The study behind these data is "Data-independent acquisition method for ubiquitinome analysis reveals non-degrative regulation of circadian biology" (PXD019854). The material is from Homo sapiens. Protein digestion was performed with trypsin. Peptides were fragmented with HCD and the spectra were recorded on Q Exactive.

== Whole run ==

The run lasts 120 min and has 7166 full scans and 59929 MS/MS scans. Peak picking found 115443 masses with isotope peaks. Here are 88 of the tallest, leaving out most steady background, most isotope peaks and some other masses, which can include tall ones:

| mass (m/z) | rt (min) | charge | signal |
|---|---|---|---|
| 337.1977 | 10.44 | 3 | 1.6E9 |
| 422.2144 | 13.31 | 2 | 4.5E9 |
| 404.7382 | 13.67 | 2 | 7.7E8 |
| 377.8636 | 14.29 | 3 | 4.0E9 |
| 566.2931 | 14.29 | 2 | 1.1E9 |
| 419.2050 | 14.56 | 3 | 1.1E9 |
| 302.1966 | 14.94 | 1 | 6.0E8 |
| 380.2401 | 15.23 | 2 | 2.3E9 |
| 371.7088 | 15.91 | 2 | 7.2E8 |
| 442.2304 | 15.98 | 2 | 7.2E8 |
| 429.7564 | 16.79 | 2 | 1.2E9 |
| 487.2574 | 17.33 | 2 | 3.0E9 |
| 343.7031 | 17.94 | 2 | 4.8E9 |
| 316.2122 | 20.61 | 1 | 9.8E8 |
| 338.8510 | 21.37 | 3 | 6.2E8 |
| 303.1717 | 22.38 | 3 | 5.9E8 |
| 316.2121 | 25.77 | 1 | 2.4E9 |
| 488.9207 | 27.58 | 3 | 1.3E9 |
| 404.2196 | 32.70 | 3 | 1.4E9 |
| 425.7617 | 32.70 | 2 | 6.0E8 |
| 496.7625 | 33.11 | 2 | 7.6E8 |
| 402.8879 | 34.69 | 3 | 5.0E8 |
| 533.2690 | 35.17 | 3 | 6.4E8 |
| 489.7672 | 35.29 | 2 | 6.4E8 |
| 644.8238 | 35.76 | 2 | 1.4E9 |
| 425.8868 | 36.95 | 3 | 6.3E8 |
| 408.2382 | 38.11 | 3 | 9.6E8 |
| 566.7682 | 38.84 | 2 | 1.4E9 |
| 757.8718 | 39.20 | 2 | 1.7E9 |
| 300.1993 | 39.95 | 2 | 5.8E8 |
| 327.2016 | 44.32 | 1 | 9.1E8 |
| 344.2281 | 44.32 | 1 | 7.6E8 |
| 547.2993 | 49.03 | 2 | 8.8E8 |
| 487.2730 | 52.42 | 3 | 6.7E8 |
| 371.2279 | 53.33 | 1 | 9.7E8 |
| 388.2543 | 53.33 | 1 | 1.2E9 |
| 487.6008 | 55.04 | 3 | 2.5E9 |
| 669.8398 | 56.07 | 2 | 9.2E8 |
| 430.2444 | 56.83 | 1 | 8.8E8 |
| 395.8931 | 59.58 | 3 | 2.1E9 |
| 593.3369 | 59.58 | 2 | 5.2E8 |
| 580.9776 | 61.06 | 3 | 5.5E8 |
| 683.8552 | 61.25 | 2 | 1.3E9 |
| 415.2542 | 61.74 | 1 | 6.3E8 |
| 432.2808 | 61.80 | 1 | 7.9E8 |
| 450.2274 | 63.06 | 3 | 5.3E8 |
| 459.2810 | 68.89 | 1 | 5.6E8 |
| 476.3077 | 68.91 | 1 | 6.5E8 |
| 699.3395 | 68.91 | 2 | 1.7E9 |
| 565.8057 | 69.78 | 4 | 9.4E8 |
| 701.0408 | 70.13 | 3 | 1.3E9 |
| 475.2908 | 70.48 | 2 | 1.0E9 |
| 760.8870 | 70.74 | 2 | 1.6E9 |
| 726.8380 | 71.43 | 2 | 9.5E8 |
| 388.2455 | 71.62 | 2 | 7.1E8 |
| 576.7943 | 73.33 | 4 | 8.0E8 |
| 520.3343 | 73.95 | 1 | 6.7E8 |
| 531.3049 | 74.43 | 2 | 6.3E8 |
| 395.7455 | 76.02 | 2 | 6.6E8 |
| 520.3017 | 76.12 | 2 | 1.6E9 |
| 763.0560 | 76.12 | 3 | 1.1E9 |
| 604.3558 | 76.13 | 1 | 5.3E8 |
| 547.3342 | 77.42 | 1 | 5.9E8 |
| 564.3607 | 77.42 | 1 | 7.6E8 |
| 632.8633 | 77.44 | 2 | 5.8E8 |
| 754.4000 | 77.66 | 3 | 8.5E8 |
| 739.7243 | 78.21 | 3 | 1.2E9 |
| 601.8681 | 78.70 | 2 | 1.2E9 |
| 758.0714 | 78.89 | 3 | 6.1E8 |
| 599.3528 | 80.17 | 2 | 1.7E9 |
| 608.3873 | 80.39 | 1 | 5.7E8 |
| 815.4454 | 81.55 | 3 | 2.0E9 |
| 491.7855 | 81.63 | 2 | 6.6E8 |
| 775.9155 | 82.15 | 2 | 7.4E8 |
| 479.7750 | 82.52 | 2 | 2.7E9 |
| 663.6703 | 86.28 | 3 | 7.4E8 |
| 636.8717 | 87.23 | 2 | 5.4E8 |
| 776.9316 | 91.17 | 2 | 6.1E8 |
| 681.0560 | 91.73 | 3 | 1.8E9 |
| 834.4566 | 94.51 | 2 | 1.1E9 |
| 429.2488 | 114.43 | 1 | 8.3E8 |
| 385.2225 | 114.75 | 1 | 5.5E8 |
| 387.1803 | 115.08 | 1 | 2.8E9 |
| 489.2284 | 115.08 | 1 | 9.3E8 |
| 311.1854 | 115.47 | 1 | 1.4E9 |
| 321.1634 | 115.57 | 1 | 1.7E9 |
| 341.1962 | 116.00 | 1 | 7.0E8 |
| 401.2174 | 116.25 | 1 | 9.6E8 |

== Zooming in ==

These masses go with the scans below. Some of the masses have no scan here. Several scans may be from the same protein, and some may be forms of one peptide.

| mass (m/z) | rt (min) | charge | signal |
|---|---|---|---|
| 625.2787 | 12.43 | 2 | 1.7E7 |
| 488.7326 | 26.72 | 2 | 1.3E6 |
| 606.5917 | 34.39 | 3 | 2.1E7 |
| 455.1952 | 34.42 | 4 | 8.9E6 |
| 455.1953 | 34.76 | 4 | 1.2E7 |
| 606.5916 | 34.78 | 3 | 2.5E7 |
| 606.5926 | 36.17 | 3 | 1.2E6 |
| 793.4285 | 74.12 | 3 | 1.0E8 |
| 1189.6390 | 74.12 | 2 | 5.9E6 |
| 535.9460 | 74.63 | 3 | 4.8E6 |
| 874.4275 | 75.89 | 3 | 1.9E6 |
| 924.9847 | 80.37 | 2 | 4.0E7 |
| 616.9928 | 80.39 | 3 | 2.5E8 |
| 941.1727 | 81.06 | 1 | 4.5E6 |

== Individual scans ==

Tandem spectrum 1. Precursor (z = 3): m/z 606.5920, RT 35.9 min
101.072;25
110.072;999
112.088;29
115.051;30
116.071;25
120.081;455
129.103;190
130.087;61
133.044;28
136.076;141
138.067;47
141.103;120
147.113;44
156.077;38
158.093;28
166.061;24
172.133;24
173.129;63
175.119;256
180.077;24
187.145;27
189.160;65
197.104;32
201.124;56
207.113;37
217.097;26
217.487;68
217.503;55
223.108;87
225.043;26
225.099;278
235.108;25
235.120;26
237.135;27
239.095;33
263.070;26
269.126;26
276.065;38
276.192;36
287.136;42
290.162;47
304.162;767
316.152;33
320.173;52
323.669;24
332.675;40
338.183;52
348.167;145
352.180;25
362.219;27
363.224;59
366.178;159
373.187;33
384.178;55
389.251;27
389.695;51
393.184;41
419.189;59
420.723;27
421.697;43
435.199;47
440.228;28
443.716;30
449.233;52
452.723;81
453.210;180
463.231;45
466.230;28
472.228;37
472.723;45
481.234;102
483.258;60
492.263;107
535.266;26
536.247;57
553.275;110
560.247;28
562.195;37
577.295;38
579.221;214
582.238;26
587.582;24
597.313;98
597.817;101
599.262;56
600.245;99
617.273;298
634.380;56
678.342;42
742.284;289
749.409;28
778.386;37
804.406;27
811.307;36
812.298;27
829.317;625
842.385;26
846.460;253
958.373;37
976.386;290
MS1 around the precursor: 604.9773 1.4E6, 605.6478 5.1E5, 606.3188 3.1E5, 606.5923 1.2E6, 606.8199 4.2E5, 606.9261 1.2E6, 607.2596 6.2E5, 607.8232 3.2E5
Matched peaks: 175.119 -> y1 +R; 304.162 -> y2 +E; 419.189 -> y3 +D; 579.221 -> y4 +C[Carbamidomethyl]; 742.284 -> y5 +Y; 829.317 -> y6 +S; 976.386 -> y7 +F; 225.099 -> b2 +HS; 338.183 -> b3 +L; 453.210 -> b4 +D; 600.245 -> b5 +M[Oxidation]; 842.385 -> b6 +K[GG]; 421.697 -> b6(2+); 158.093 -> y1-NH3; 287.136 -> y2-NH3; 562.195 -> y4-NH3; 811.307 -> y6-H2O; 958.373 -> y7-H2O; 320.173 -> b3-H2O; 435.199 -> b4-H2O; 536.247 -> b5-CH4SO; 582.238 -> b5-H2O; 778.386 -> b6-CH4SO; 197.104 -> a2; 173.129 -> SL-CO internal; 201.124 -> SL internal; 207.113 -> FS-CO internal; 217.097 -> FS-H2O internal; 235.108 -> FS internal; 263.070 -> DM[Oxidation] internal; 276.065 -> C[Carbamidomethyl]D internal; 316.152 -> SLD internal; 110.072 -> immonium H; 112.088 -> immonium R-NH3; 120.081 -> immonium F; 133.044 -> immonium C(cam); 136.076 -> immonium Y
Proposed peptide: HSLDM[Oxidation]K[GG]FSYC[Carbamidomethyl]DER, confident, 99%
From: Hypoxia-inducible factor 1-alpha (HIF1A, Q16665)

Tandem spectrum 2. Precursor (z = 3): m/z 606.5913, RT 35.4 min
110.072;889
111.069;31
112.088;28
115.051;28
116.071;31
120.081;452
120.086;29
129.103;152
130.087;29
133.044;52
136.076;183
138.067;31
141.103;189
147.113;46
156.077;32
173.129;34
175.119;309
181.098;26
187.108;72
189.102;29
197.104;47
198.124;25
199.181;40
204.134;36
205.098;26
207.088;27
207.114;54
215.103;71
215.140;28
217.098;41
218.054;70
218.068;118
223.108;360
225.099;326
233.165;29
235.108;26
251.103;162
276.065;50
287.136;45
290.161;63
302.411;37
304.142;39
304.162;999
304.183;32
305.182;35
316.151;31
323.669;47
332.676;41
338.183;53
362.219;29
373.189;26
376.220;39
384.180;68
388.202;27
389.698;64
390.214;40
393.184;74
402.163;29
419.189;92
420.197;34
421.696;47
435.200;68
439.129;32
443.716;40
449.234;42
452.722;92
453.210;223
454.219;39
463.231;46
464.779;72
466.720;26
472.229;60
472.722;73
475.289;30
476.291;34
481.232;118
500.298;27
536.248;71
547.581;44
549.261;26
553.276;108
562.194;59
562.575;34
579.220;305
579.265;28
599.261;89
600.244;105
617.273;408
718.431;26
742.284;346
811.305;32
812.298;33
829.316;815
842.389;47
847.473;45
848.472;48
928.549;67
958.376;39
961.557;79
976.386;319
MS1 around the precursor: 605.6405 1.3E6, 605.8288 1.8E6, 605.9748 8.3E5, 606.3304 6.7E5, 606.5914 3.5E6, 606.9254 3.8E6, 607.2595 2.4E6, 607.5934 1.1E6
Same precursor as scan 1. Shared peaks include scan 1's b6(2+), y1, y2, y3, y4, y5, y6 and y7.
Matched peaks: 175.119 -> y1 +R; 304.162 -> y2 +E; 419.189 -> y3 +D; 579.220 -> y4 +C[Carbamidomethyl]; 742.284 -> y5 +Y; 829.316 -> y6 +S; 976.386 -> y7 +F; 225.099 -> b2 +HS; 338.183 -> b3 +L; 453.210 -> b4 +D; 600.244 -> b5 +M[Oxidation]; 842.389 -> b6 +K[GG]; 421.696 -> b6(2+); 287.136 -> y2-NH3; 402.163 -> y3-NH3; 562.194 -> y4-NH3; 811.305 -> y6-H2O; 958.376 -> y7-H2O; 207.088 -> b2-H2O; 435.200 -> b4-H2O; 536.248 -> b5-CH4SO; 197.104 -> a2; 207.114 -> FS-CO internal; 217.098 -> FS-H2O internal; 223.108 -> SY-CO internal; 235.108 -> FS internal; 251.103 -> SY internal; 276.065 -> C[Carbamidomethyl]D internal; 316.151 -> SLD internal; 362.219 -> K[GG]F-CO internal; 390.214 -> K[GG]F internal; 439.129 -> YC[Carbamidomethyl]D internal; 110.072 -> immonium H; 112.088 -> immonium R-NH3; 120.081 -> immonium F; 133.044 -> immonium C(cam); 136.076 -> immonium Y
Proposed peptide: HSLDM[Oxidation]K[GG]FSYC[Carbamidomethyl]DER, confident, 99%
From: Hypoxia-inducible factor 1-alpha (HIF1A, Q16665)

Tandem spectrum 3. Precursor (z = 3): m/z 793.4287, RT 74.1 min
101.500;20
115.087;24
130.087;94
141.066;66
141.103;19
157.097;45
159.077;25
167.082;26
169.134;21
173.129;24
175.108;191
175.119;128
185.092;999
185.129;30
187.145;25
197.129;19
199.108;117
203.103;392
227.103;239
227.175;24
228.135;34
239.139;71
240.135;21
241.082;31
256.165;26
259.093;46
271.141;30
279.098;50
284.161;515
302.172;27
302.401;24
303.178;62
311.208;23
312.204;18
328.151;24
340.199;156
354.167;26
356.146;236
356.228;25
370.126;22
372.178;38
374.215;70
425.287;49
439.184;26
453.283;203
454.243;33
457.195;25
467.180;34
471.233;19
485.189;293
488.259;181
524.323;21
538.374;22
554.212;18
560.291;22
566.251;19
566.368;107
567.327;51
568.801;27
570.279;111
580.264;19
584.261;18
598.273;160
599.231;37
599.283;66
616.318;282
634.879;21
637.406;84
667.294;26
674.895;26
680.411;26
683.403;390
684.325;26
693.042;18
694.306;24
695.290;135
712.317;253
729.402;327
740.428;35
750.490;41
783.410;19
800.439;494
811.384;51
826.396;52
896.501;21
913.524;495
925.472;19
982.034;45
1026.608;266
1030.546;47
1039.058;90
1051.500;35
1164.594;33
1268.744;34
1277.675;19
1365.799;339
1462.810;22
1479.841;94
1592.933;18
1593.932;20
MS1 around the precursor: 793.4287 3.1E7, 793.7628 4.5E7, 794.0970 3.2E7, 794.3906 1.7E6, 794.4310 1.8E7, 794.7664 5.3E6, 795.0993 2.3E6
Matched peaks: 175.119 -> y1 +R; 303.178 -> y2 +Q; 374.215 -> y3 +A; 488.259 -> y4 +N; 616.318 -> y5 +Q; 729.402 -> y6 +L; 800.439 -> y7 +A; 913.524 -> y8 +L; 1026.608 -> y9 +I; 1268.744 -> y10 +K[GG]; 634.879 -> y10(2+); 1365.799 -> y11 +P; 683.403 -> y11(2+); 1479.841 -> y12 +N; 740.428 -> y12(2+); 1592.933 -> y13 +L; 1039.058 -> y17(2+); 693.042 -> y17(3+); 203.103 -> b2 +TT; 302.172 -> b3 +V; 471.233 -> y4-NH3; 783.410 -> y7-NH3; 896.501 -> y8-NH3; 674.895 -> y11-NH3(2+); 1462.810 -> y12-NH3; 1030.546 -> y17-NH3(2+); 185.092 -> b2-H2O; 284.161 -> b3-H2O; 175.108 -> a2; 169.134 -> VP-CO internal; 185.129 -> LA internal; 197.129 -> VP internal; 199.108 -> PE-CO internal; 227.103 -> PE internal; 227.175 -> IL internal; 228.135 -> LN internal; 241.082 -> EE-H2O internal; 259.093 -> EE internal; 312.204 -> PK[GG]-CO internal; 340.199 -> PK[GG] internal; 354.167 -> EEL-H2O internal; 356.146 -> PEE internal; 356.228 -> K[GG]I internal; 372.178 -> EEL internal; 453.283 -> PK[GG]I internal; 454.243 -> NPK[GG] internal; 485.189 -> PEEE internal; 566.368 -> PK[GG]IL internal; 567.327 -> LNPK[GG] internal; 598.273 -> PEEEL internal; 637.406 -> PK[GG]ILA internal; 712.317 -> PEEELN internal; 750.490 -> PK[GG]ILAL internal; 1593.932 -> y13 M+1
Proposed peptide: TTVPEEELNPK[GG]ILALQNAQR, confident, 99%
From: Hypoxia-inducible factor 1-alpha (HIF1A, Q16665)

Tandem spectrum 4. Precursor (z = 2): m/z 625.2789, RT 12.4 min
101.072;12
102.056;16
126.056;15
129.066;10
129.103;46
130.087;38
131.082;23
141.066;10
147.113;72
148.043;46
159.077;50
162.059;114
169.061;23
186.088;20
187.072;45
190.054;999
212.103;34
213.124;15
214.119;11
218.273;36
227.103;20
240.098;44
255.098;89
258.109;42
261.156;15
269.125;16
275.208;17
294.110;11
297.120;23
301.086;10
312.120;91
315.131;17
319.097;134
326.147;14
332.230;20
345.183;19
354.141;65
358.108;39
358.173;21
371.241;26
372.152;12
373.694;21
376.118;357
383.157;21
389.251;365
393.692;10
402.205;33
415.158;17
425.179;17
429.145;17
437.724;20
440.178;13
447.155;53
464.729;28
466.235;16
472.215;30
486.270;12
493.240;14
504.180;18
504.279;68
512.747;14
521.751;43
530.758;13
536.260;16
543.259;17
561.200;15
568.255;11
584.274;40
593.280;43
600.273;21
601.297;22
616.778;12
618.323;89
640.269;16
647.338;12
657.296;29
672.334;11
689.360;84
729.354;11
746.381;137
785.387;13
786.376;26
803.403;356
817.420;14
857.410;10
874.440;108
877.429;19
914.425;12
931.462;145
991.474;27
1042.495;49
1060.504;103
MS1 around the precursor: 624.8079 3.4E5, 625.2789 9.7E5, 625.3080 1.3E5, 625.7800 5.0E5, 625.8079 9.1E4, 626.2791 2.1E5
Matched peaks: 147.113 -> y1 +K; 389.251 -> y2 +K[GG]; 504.279 -> y3 +D; 618.323 -> y4 +N; 689.360 -> y5 +A; 345.183 -> y5(2+); 746.381 -> y6 +G; 373.694 -> y6(2+); 803.403 -> y7 +G; 402.205 -> y7(2+); 874.440 -> y8 +A; 437.724 -> y8(2+); 931.462 -> y9 +G; 466.235 -> y9(2+); 1060.504 -> y10 +E; 530.758 -> y10(2+); 190.054 -> b1 +[Acetyl]-M[Oxidation]; 319.097 -> b2 +E; 376.118 -> b3 +G; 447.155 -> b4 +A; 504.180 -> b5 +G; 561.200 -> b6 +G; 129.103 -> y1-H2O; 130.087 -> y1-NH3; 371.241 -> y2-H2O; 486.270 -> y3-H2O; 601.297 -> y4-NH3; 672.334 -> y5-NH3; 729.354 -> y6-NH3; 785.387 -> y7-H2O; 786.376 -> y7-NH3; 393.692 -> y7-NH3(2+); 857.410 -> y8-NH3; 1042.495 -> y10-H2O; 521.751 -> y10-H2O(2+); 255.098 -> b2-CH4SO; 301.086 -> b2-H2O; 312.120 -> b3-CH4SO; 358.108 -> b3-H2O; 383.157 -> b4-CH4SO; 429.145 -> b4-H2O; 440.178 -> b5-CH4SO; 162.059 -> a1; 593.280 -> precursor-CH4SO(2+); 101.072 -> GA-CO internal; 129.066 -> GA internal; 159.077 -> EG-CO internal; 169.061 -> EG-H2O internal; 186.088 -> AN internal; 187.072 -> EG internal; 240.098 -> EGA-H2O internal; 258.109 -> EGA internal; 315.131 -> EGAG internal; 358.173 -> DK[GG] internal; 472.215 -> NDK[GG] internal; 102.056 -> immonium E
Proposed peptide: [Acetyl]-M[Oxidation]EGAGGANDK[GG]K, confident, 99%
From: Hypoxia-inducible factor 1-alpha (HIF1A, Q16665)

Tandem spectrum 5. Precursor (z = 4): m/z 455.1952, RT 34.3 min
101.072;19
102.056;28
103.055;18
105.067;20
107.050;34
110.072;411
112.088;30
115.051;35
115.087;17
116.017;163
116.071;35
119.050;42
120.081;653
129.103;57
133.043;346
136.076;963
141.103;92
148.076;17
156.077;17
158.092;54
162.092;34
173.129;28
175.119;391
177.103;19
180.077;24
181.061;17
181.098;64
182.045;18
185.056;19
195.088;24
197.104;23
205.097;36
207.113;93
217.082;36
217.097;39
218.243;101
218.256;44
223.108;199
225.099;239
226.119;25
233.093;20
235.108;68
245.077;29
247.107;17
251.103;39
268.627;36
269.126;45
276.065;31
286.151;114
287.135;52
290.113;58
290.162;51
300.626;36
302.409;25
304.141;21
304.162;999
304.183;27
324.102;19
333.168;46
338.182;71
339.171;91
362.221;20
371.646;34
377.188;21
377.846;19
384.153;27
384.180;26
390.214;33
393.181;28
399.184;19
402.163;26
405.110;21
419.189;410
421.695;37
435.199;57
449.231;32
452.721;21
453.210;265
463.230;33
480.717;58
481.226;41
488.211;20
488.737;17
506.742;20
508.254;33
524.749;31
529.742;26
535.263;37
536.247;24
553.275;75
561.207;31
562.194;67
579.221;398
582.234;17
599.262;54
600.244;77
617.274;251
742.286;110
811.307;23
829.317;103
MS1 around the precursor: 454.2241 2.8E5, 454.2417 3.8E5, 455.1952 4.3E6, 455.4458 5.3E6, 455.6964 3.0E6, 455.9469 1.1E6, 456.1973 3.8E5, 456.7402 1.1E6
Same neutral mass as scan 2, in a different charge state. The peaks in common include scan 2's b5, b6(2+), y1, y2, y3, y4, y5 and y6.
Matched peaks: 175.119 -> y1 +R; 304.162 -> y2 +E; 419.189 -> y3 +D; 579.221 -> y4 +C[Carbamidomethyl]; 290.113 -> y4(2+); 742.286 -> y5 +Y; 371.646 -> y5(2+); 829.317 -> y6 +S; 225.099 -> b2 +HS; 338.182 -> b3 +L; 453.210 -> b4 +D; 600.244 -> b5 +M[Oxidation]; 300.626 -> b5(2+); 421.695 -> b6(2+) +K[GG]; 158.092 -> y1-NH3; 286.151 -> y2-H2O; 287.135 -> y2-NH3; 402.163 -> y3-NH3; 561.207 -> y4-H2O; 562.194 -> y4-NH3; 811.307 -> y6-H2O; 435.199 -> b4-H2O; 536.247 -> b5-CH4SO; 582.234 -> b5-H2O; 529.742 -> b8-H2O(2+); 197.104 -> a2; 207.113 -> FS-CO internal; 217.082 -> DE-CO internal; 217.097 -> FS-H2O internal; 223.108 -> SY-CO internal; 233.093 -> SY-H2O internal; 235.108 -> FS internal; 245.077 -> DE internal; 251.103 -> SY internal; 276.065 -> C[Carbamidomethyl]D internal; 324.102 -> YC[Carbamidomethyl] internal; 362.221 -> K[GG]F-CO internal; 390.214 -> K[GG]F internal; 405.110 -> C[Carbamidomethyl]DE internal; 102.056 -> immonium E; 110.072 -> immonium H; 112.088 -> immonium R-NH3; 120.081 -> immonium F; 133.043 -> immonium C(cam); 136.076 -> immonium Y
Proposed peptide: HSLDM[Oxidation]K[GG]FSYC[Carbamidomethyl]DER, confident, 99%
From: Hypoxia-inducible factor 1-alpha (HIF1A, Q16665)

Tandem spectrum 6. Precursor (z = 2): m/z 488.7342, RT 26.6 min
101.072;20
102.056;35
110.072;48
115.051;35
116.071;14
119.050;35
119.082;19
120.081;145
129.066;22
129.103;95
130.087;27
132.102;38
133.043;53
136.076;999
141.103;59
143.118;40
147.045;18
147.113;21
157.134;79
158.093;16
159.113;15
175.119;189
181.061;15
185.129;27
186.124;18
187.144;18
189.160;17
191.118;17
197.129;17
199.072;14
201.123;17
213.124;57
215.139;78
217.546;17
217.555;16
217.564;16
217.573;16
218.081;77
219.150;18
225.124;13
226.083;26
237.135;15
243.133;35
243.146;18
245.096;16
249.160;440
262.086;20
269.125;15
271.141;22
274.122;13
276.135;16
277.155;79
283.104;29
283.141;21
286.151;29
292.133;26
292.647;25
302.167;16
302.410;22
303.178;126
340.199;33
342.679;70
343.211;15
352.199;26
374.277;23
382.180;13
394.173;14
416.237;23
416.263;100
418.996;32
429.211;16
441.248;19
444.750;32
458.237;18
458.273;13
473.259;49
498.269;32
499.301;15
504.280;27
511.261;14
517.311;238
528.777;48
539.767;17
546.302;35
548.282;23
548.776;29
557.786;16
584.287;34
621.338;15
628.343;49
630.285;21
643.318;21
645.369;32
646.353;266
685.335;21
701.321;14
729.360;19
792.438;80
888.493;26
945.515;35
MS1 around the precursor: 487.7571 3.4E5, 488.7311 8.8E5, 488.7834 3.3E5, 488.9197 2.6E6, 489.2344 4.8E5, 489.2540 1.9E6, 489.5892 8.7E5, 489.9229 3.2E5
Matched peaks: 132.102 -> y1 +L; 292.133 -> y2 +C[Carbamidomethyl]; 340.199 -> b2 +K[GG]P; 584.287 -> b4 +PM[Oxidation]; 292.647 -> b4(2+); 685.335 -> b5 +T; 274.122 -> y2-H2O; 621.338 -> b5-CH4SO; 133.043 -> immonium C(cam)
Proposed peptide: K[GG]PPM[Oxidation]TC[Carbamidomethyl]L, possible, 40%
From: Hypoxia-inducible factor 1-alpha (HIF1A, Q16665), if the peptide is right

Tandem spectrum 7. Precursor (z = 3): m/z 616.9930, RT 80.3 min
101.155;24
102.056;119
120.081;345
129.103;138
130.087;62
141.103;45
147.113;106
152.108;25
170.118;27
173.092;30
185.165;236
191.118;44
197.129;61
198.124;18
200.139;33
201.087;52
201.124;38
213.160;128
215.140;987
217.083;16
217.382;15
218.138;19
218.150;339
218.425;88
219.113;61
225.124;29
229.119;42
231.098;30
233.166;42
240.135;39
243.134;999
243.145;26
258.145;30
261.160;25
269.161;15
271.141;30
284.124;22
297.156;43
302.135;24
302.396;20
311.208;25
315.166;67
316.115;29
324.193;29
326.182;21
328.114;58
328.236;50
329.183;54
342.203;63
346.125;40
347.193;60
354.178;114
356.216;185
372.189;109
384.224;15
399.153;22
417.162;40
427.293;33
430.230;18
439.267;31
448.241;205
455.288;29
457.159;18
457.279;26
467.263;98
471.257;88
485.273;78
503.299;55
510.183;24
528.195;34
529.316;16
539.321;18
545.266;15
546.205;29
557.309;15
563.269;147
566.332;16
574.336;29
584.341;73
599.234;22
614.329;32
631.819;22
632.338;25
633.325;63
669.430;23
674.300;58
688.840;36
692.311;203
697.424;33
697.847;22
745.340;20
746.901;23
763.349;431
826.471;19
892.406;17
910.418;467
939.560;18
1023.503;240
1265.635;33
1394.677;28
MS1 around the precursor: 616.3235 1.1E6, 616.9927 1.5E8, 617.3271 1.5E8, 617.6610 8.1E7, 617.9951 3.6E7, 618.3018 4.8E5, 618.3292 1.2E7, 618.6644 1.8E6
Matched peaks: 147.113 -> y1 +K; 218.150 -> y2 +A; 347.193 -> y3 +E; 448.241 -> y4 +T; 563.269 -> y5 +D; 692.311 -> y6 +E; 763.349 -> y7 +A; 910.418 -> y8 +F; 1023.503 -> y9 +L; 1265.635 -> y10 +K[GG]; 633.325 -> y10(2+); 1394.677 -> y11 +E; 697.847 -> y11(2+); 243.134 -> b2 +LE; 356.216 -> b3 +L; 455.288 -> b4 +V; 826.471 -> b6 +EK[GG]; 939.560 -> b7 +L; 129.103 -> y1-H2O; 130.087 -> y1-NH3; 200.139 -> y2-H2O; 201.124 -> y2-NH3; 329.183 -> y3-H2O; 430.230 -> y4-H2O; 674.300 -> y6-H2O; 745.340 -> y7-H2O; 892.406 -> y8-H2O; 688.840 -> y11-H2O(2+); 225.124 -> b2-H2O; 215.140 -> a2; 427.293 -> a4; 173.092 -> AE-CO internal; 185.165 -> LV-CO internal; 191.118 -> FA-CO internal; 201.087 -> AE internal; 213.160 -> LV internal; 217.083 -> DT internal; 219.113 -> FA internal; 229.119 -> VE internal; 231.098 -> TE internal; 233.166 -> LF-CO internal; 261.160 -> LF internal; 284.124 -> TEA-H2O internal; 302.135 -> TEA internal; 316.115 -> AED internal; 324.193 -> ELV-H2O internal; 328.114 -> EDT-H2O internal; 342.203 -> ELV internal; 346.125 -> EDT internal; 354.178 -> EK[GG]-H2O internal; 372.189 -> EK[GG] internal; 417.162 -> AEDT internal; 467.263 -> EK[GG]L-H2O internal; 471.257 -> VEK[GG] internal; 485.273 -> EK[GG]L internal; 503.299 -> K[GG]LF internal; 574.336 -> K[GG]LFA internal; 584.341 -> LVEK[GG] internal; 632.338 -> EK[GG]LF internal; 102.056 -> immonium E; 120.081 -> immonium F
Proposed peptide: LELVEK[GG]LFAEDTEAK, confident, 99%
From: Hypoxia-inducible factor 1-alpha (HIF1A, Q16665)

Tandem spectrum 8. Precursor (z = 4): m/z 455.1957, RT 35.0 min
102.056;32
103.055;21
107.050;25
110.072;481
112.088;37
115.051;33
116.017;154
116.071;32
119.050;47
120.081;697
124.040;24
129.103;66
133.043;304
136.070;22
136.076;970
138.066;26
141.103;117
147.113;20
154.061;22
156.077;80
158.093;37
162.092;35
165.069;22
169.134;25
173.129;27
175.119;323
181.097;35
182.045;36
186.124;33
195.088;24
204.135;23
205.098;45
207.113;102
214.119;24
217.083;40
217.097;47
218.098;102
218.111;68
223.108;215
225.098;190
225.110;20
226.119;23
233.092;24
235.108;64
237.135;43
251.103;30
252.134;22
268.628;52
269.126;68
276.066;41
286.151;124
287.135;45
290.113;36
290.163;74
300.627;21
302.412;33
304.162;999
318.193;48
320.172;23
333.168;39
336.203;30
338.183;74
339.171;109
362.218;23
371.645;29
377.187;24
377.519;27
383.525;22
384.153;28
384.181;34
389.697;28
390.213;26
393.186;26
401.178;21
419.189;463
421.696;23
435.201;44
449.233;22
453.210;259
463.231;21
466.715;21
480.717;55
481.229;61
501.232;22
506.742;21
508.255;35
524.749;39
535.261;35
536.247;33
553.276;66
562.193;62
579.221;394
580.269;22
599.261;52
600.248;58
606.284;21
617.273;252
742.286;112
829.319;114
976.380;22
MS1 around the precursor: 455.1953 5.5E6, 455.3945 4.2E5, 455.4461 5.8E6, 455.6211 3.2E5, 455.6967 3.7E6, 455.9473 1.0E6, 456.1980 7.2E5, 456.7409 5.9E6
Same neutral mass as scan 1, at another charge. The peaks in common include that scan's b6(2+), y1, y2, y3, y4, y5, y6 and y7.
Matched peaks: 175.119 -> y1 +R; 304.162 -> y2 +E; 419.189 -> y3 +D; 579.221 -> y4 +C[Carbamidomethyl]; 290.113 -> y4(2+); 742.286 -> y5 +Y; 371.645 -> y5(2+); 829.319 -> y6 +S; 976.380 -> y7 +F; 225.098 -> b2 +HS; 338.183 -> b3 +L; 453.210 -> b4 +D; 600.248 -> b5 +M[Oxidation]; 300.627 -> b5(2+); 421.696 -> b6(2+) +K[GG]; 158.093 -> y1-NH3; 286.151 -> y2-H2O; 287.135 -> y2-NH3; 401.178 -> y3-H2O; 562.193 -> y4-NH3; 320.172 -> b3-H2O; 435.201 -> b4-H2O; 536.247 -> b5-CH4SO; 207.113 -> FS-CO internal; 217.097 -> FS-H2O internal; 223.108 -> SY-CO internal; 233.092 -> SY-H2O internal; 235.108 -> FS internal; 251.103 -> SY internal; 276.066 -> C[Carbamidomethyl]D internal; 362.218 -> K[GG]F-CO internal; 390.213 -> K[GG]F internal; 102.056 -> immonium E; 110.072 -> immonium H; 112.088 -> immonium R-NH3; 120.081 -> immonium F; 133.043 -> immonium C(cam); 136.076 -> immonium Y
Proposed peptide: HSLDM[Oxidation]K[GG]FSYC[Carbamidomethyl]DER, confident, 99%
From: Hypoxia-inducible factor 1-alpha (HIF1A, Q16665)

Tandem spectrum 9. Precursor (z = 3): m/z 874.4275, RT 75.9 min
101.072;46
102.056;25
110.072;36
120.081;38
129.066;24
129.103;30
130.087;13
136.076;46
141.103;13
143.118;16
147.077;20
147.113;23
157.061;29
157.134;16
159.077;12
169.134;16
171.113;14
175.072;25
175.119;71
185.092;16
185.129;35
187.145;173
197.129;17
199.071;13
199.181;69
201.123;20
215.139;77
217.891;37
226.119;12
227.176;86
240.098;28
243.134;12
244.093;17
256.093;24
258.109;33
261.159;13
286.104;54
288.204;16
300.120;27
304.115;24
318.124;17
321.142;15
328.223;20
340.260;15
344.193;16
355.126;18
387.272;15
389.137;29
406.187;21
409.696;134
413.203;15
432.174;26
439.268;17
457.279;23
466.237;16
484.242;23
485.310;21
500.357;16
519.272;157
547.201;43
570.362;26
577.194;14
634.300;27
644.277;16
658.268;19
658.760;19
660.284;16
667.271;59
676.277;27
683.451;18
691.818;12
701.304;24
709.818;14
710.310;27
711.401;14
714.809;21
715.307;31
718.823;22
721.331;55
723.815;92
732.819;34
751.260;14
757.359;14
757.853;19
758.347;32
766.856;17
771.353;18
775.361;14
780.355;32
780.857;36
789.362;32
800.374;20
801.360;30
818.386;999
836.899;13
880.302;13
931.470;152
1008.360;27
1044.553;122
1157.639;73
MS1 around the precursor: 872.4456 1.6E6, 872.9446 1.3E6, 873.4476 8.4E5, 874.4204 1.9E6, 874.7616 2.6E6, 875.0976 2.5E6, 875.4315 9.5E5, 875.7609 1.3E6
Matched peaks: 175.119 -> y1 +R; 406.187 -> y3 +AC[Carbamidomethyl]; 519.272 -> y4 +L; 634.300 -> y5 +D; 721.331 -> y6 +S; 818.386 -> y7 +P; 409.696 -> y7(2+); 931.470 -> y8 +I; 466.237 -> y8(2+); 1044.553 -> y9 +L; 1157.639 -> y10 +I; 175.072 -> b2 +SS; 304.115 -> b3 +E; 432.174 -> b4 +Q; 547.201 -> b5 +N[Deamidated]; 751.260 -> b7 +GM[Oxidation]; 880.302 -> b8 +E; 1008.360 -> b9 +Q; 676.277 -> b11(2+) +K[GG]T; 732.819 -> b12(2+) +I; 789.362 -> b13(2+) +I; 318.124 -> y2-NH3; 800.374 -> y7-H2O; 801.360 -> y7-NH3; 157.061 -> b2-H2O; 286.104 -> b3-H2O; 667.271 -> b11-H2O(2+); 723.815 -> b12-H2O(2+); 780.355 -> b13-H2O(2+); 836.899 -> b14-H2O(2+); 147.077 -> a2; 157.134 -> LA-CO internal; 185.092 -> PS internal; 185.129 -> LA internal; 187.145 -> TI-CO internal; 197.129 -> TI-H2O internal; 199.181 -> II-CO internal; 215.139 -> TI internal; 227.176 -> II internal; 240.098 -> EQ-H2O internal; 244.093 -> QN[Deamidated] internal; 258.109 -> EQ internal; 300.120 -> PSD internal; 328.223 -> TII internal; 340.260 -> IIL internal; 344.193 -> K[GG]T internal; 413.203 -> IPSD internal; 439.268 -> K[GG]TI-H2O internal; 457.279 -> K[GG]TI internal; 484.242 -> PSDLA internal; 570.362 -> K[GG]TII internal; 644.277 -> PSDLAC[Carbamidomethyl] internal; 101.072 -> immonium Q; 102.056 -> immonium E; 780.857 -> b13-H2O(2+) M+1
Proposed peptide: SSEQN[Deamidated]GM[Oxidation]EQK[GG]TIILIPSDLAC[Carbamidomethyl]R, probable, 90%
From: Hypoxia-inducible factor 1-alpha (HIF1A, Q16665)

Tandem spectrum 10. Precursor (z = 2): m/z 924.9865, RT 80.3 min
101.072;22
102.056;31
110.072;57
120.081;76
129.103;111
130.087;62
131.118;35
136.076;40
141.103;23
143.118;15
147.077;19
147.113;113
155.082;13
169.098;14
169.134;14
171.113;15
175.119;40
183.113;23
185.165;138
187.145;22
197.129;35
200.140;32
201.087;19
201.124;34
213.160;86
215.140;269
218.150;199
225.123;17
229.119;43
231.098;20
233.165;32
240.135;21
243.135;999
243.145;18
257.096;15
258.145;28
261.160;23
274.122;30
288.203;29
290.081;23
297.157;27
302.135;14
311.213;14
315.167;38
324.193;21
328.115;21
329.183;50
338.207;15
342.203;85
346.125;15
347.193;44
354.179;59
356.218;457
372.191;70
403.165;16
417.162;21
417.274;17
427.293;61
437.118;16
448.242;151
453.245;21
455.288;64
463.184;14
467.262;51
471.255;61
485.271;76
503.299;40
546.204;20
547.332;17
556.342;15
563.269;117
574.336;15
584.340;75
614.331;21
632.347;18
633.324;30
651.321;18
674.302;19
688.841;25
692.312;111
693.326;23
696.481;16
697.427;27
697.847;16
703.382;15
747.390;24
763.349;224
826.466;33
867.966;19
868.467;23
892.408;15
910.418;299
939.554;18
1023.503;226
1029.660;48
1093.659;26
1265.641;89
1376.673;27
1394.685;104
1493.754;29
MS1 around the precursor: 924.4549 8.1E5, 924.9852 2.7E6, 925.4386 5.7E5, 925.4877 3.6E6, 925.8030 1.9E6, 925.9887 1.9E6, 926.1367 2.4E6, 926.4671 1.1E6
The same neutral mass as scan 7, in a different charge state and at about the same time. Shared peaks include scan 7's y6, y7, y8, y9, y10, y10(2+), y11 and y11(2+).
Matched peaks: 147.113 -> y1 +K; 218.150 -> y2 +A; 347.193 -> y3 +E; 448.242 -> y4 +T; 563.269 -> y5 +D; 692.312 -> y6 +E; 763.349 -> y7 +A; 910.418 -> y8 +F; 1023.503 -> y9 +L; 1265.641 -> y10 +K[GG]; 633.324 -> y10(2+); 1394.685 -> y11 +E; 697.847 -> y11(2+); 1493.754 -> y12 +V; 243.135 -> b2 +LE; 356.218 -> b3 +L; 455.288 -> b4 +V; 826.466 -> b6 +EK[GG]; 939.554 -> b7 +L; 129.103 -> y1-H2O; 130.087 -> y1-NH3; 200.140 -> y2-H2O; 201.124 -> y2-NH3; 329.183 -> y3-H2O; 674.302 -> y6-H2O; 892.408 -> y8-H2O; 1376.673 -> y11-H2O; 688.841 -> y11-H2O(2+); 225.123 -> b2-H2O; 338.207 -> b3-H2O; 215.140 -> a2; 427.293 -> a4; 185.165 -> LV-CO internal; 201.087 -> AE internal; 213.160 -> LV internal; 229.119 -> VE internal; 231.098 -> TE internal; 233.165 -> LF-CO internal; 261.160 -> LF internal; 302.135 -> TEA internal; 324.193 -> ELV-H2O internal; 328.115 -> EDT-H2O internal; 342.203 -> ELV internal; 346.125 -> EDT internal; 354.179 -> EK[GG]-H2O internal; 372.191 -> EK[GG] internal; 417.162 -> AEDT internal; 453.245 -> VEK[GG]-H2O internal; 463.184 -> FAED internal; 467.262 -> EK[GG]L-H2O internal; 471.255 -> VEK[GG] internal; 485.271 -> EK[GG]L internal; 503.299 -> K[GG]LF internal; 574.336 -> K[GG]LFA internal; 584.340 -> LVEK[GG] internal; 102.056 -> immonium E; 120.081 -> immonium F
Proposed peptide: LELVEK[GG]LFAEDTEAK, confident, 99%
From: Hypoxia-inducible factor 1-alpha (HIF1A, Q16665)

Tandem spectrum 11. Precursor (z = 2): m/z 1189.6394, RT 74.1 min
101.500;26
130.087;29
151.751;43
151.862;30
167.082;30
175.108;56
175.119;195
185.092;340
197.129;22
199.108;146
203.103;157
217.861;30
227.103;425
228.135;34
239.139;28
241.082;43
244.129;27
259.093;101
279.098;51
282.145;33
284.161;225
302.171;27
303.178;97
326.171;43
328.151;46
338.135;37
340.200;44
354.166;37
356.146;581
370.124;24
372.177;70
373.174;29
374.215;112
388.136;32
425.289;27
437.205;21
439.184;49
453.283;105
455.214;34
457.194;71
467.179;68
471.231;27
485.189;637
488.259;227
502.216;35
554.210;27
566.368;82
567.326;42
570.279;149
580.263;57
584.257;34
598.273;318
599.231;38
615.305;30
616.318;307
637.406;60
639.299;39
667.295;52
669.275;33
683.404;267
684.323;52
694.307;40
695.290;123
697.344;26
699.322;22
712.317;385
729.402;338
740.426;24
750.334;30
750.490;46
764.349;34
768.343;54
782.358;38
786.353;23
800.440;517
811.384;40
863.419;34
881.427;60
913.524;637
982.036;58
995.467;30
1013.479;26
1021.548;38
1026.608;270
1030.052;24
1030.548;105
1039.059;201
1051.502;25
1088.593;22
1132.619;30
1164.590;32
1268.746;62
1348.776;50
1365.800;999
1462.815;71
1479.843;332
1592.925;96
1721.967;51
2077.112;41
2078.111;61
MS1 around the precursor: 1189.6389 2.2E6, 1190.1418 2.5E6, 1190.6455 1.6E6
Same neutral mass as scan 3, in a different charge state and at about the same time. Shared peaks include that scan's y9, y10, y11, y11(2+), y12, y12(2+), y13 and y17(2+).
Matched peaks: 175.119 -> y1 +R; 303.178 -> y2 +Q; 374.215 -> y3 +A; 488.259 -> y4 +N; 616.318 -> y5 +Q; 729.402 -> y6 +L; 800.440 -> y7 +A; 913.524 -> y8 +L; 1026.608 -> y9 +I; 1268.746 -> y10 +K[GG]; 1365.800 -> y11 +P; 683.404 -> y11(2+); 1479.843 -> y12 +N; 740.426 -> y12(2+); 1592.925 -> y13 +L; 1721.967 -> y14 +E; 2077.112 -> y17 +PEE; 1039.059 -> y17(2+); 1088.593 -> y18(2+) +V; 203.103 -> b2 +TT; 302.171 -> b3 +V; 786.353 -> b7; 1013.479 -> b9 +LN; 471.231 -> y4-NH3; 1348.776 -> y11-NH3; 1462.815 -> y12-NH3; 1030.548 -> y17-NH3(2+); 185.092 -> b2-H2O; 284.161 -> b3-H2O; 639.299 -> b6-H2O; 768.343 -> b7-H2O; 881.427 -> b8-H2O; 995.467 -> b9-H2O; 175.108 -> a2; 197.129 -> VP internal; 199.108 -> PE-CO internal; 227.103 -> PE internal; 228.135 -> LN internal; 241.082 -> EE-H2O internal; 259.093 -> EE internal; 326.171 -> VPE internal; 338.135 -> PEE-H2O internal; 340.200 -> PK[GG] internal; 354.166 -> EEL-H2O internal; 356.146 -> PEE internal; 370.124 -> EEE-H2O internal; 372.177 -> EEL internal; 388.136 -> EEE internal; 453.283 -> PK[GG]I internal; 455.214 -> VPEE internal; 485.189 -> PEEE internal; 566.368 -> PK[GG]IL internal; 567.326 -> LNPK[GG] internal; 598.273 -> PEEEL internal; 637.406 -> PK[GG]ILA internal; 712.317 -> PEEELN internal; 750.490 -> PK[GG]ILAL internal; 2078.111 -> y17 M+1
Proposed peptide: TTVPEEELNPK[GG]ILALQNAQR, confident, 99%
From: Hypoxia-inducible factor 1-alpha (HIF1A, Q16665)

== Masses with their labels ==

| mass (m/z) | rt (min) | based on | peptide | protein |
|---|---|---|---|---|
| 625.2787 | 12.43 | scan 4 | [Acetyl]-M[Oxidation]EGAGGANDK[GG]K | HIF1A |
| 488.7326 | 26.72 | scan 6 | K[GG]PPM[Oxidation]TC[Carbamidomethyl]L (only a guess) | HIF1A, if the peptide is right |
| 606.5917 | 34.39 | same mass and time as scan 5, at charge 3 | HSLDM[Oxidation]K[GG]FSYC[Carbamidomethyl]DER | HIF1A |
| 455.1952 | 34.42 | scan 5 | HSLDM[Oxidation]K[GG]FSYC[Carbamidomethyl]DER | HIF1A |
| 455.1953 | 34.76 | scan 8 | HSLDM[Oxidation]K[GG]FSYC[Carbamidomethyl]DER | HIF1A |
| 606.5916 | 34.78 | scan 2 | HSLDM[Oxidation]K[GG]FSYC[Carbamidomethyl]DER | HIF1A |
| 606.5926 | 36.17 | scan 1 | HSLDM[Oxidation]K[GG]FSYC[Carbamidomethyl]DER | HIF1A |
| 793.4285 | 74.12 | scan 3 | TTVPEEELNPK[GG]ILALQNAQR | HIF1A |
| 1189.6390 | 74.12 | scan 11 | TTVPEEELNPK[GG]ILALQNAQR | HIF1A |
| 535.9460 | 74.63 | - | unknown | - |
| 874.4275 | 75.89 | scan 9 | SSEQN[Deamidated]GM[Oxidation]EQK[GG]TIILIPSDLAC[Carbamidomethyl]R | HIF1A |
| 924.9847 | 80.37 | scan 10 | LELVEK[GG]LFAEDTEAK | HIF1A |
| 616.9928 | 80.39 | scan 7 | LELVEK[GG]LFAEDTEAK | HIF1A |
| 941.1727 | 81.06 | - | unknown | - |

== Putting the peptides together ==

- Scans 1, 2, 3, 4, 5, 7, 8, 9, 10 and 11: 5 peptides of Hypoxia-inducible factor 1-alpha (HIF1A, Q16665). These scans cover residues 1-11, 246-258, 533-547, 699-718 and 760-781 of its 826 residues. Scan 6 may belong here too.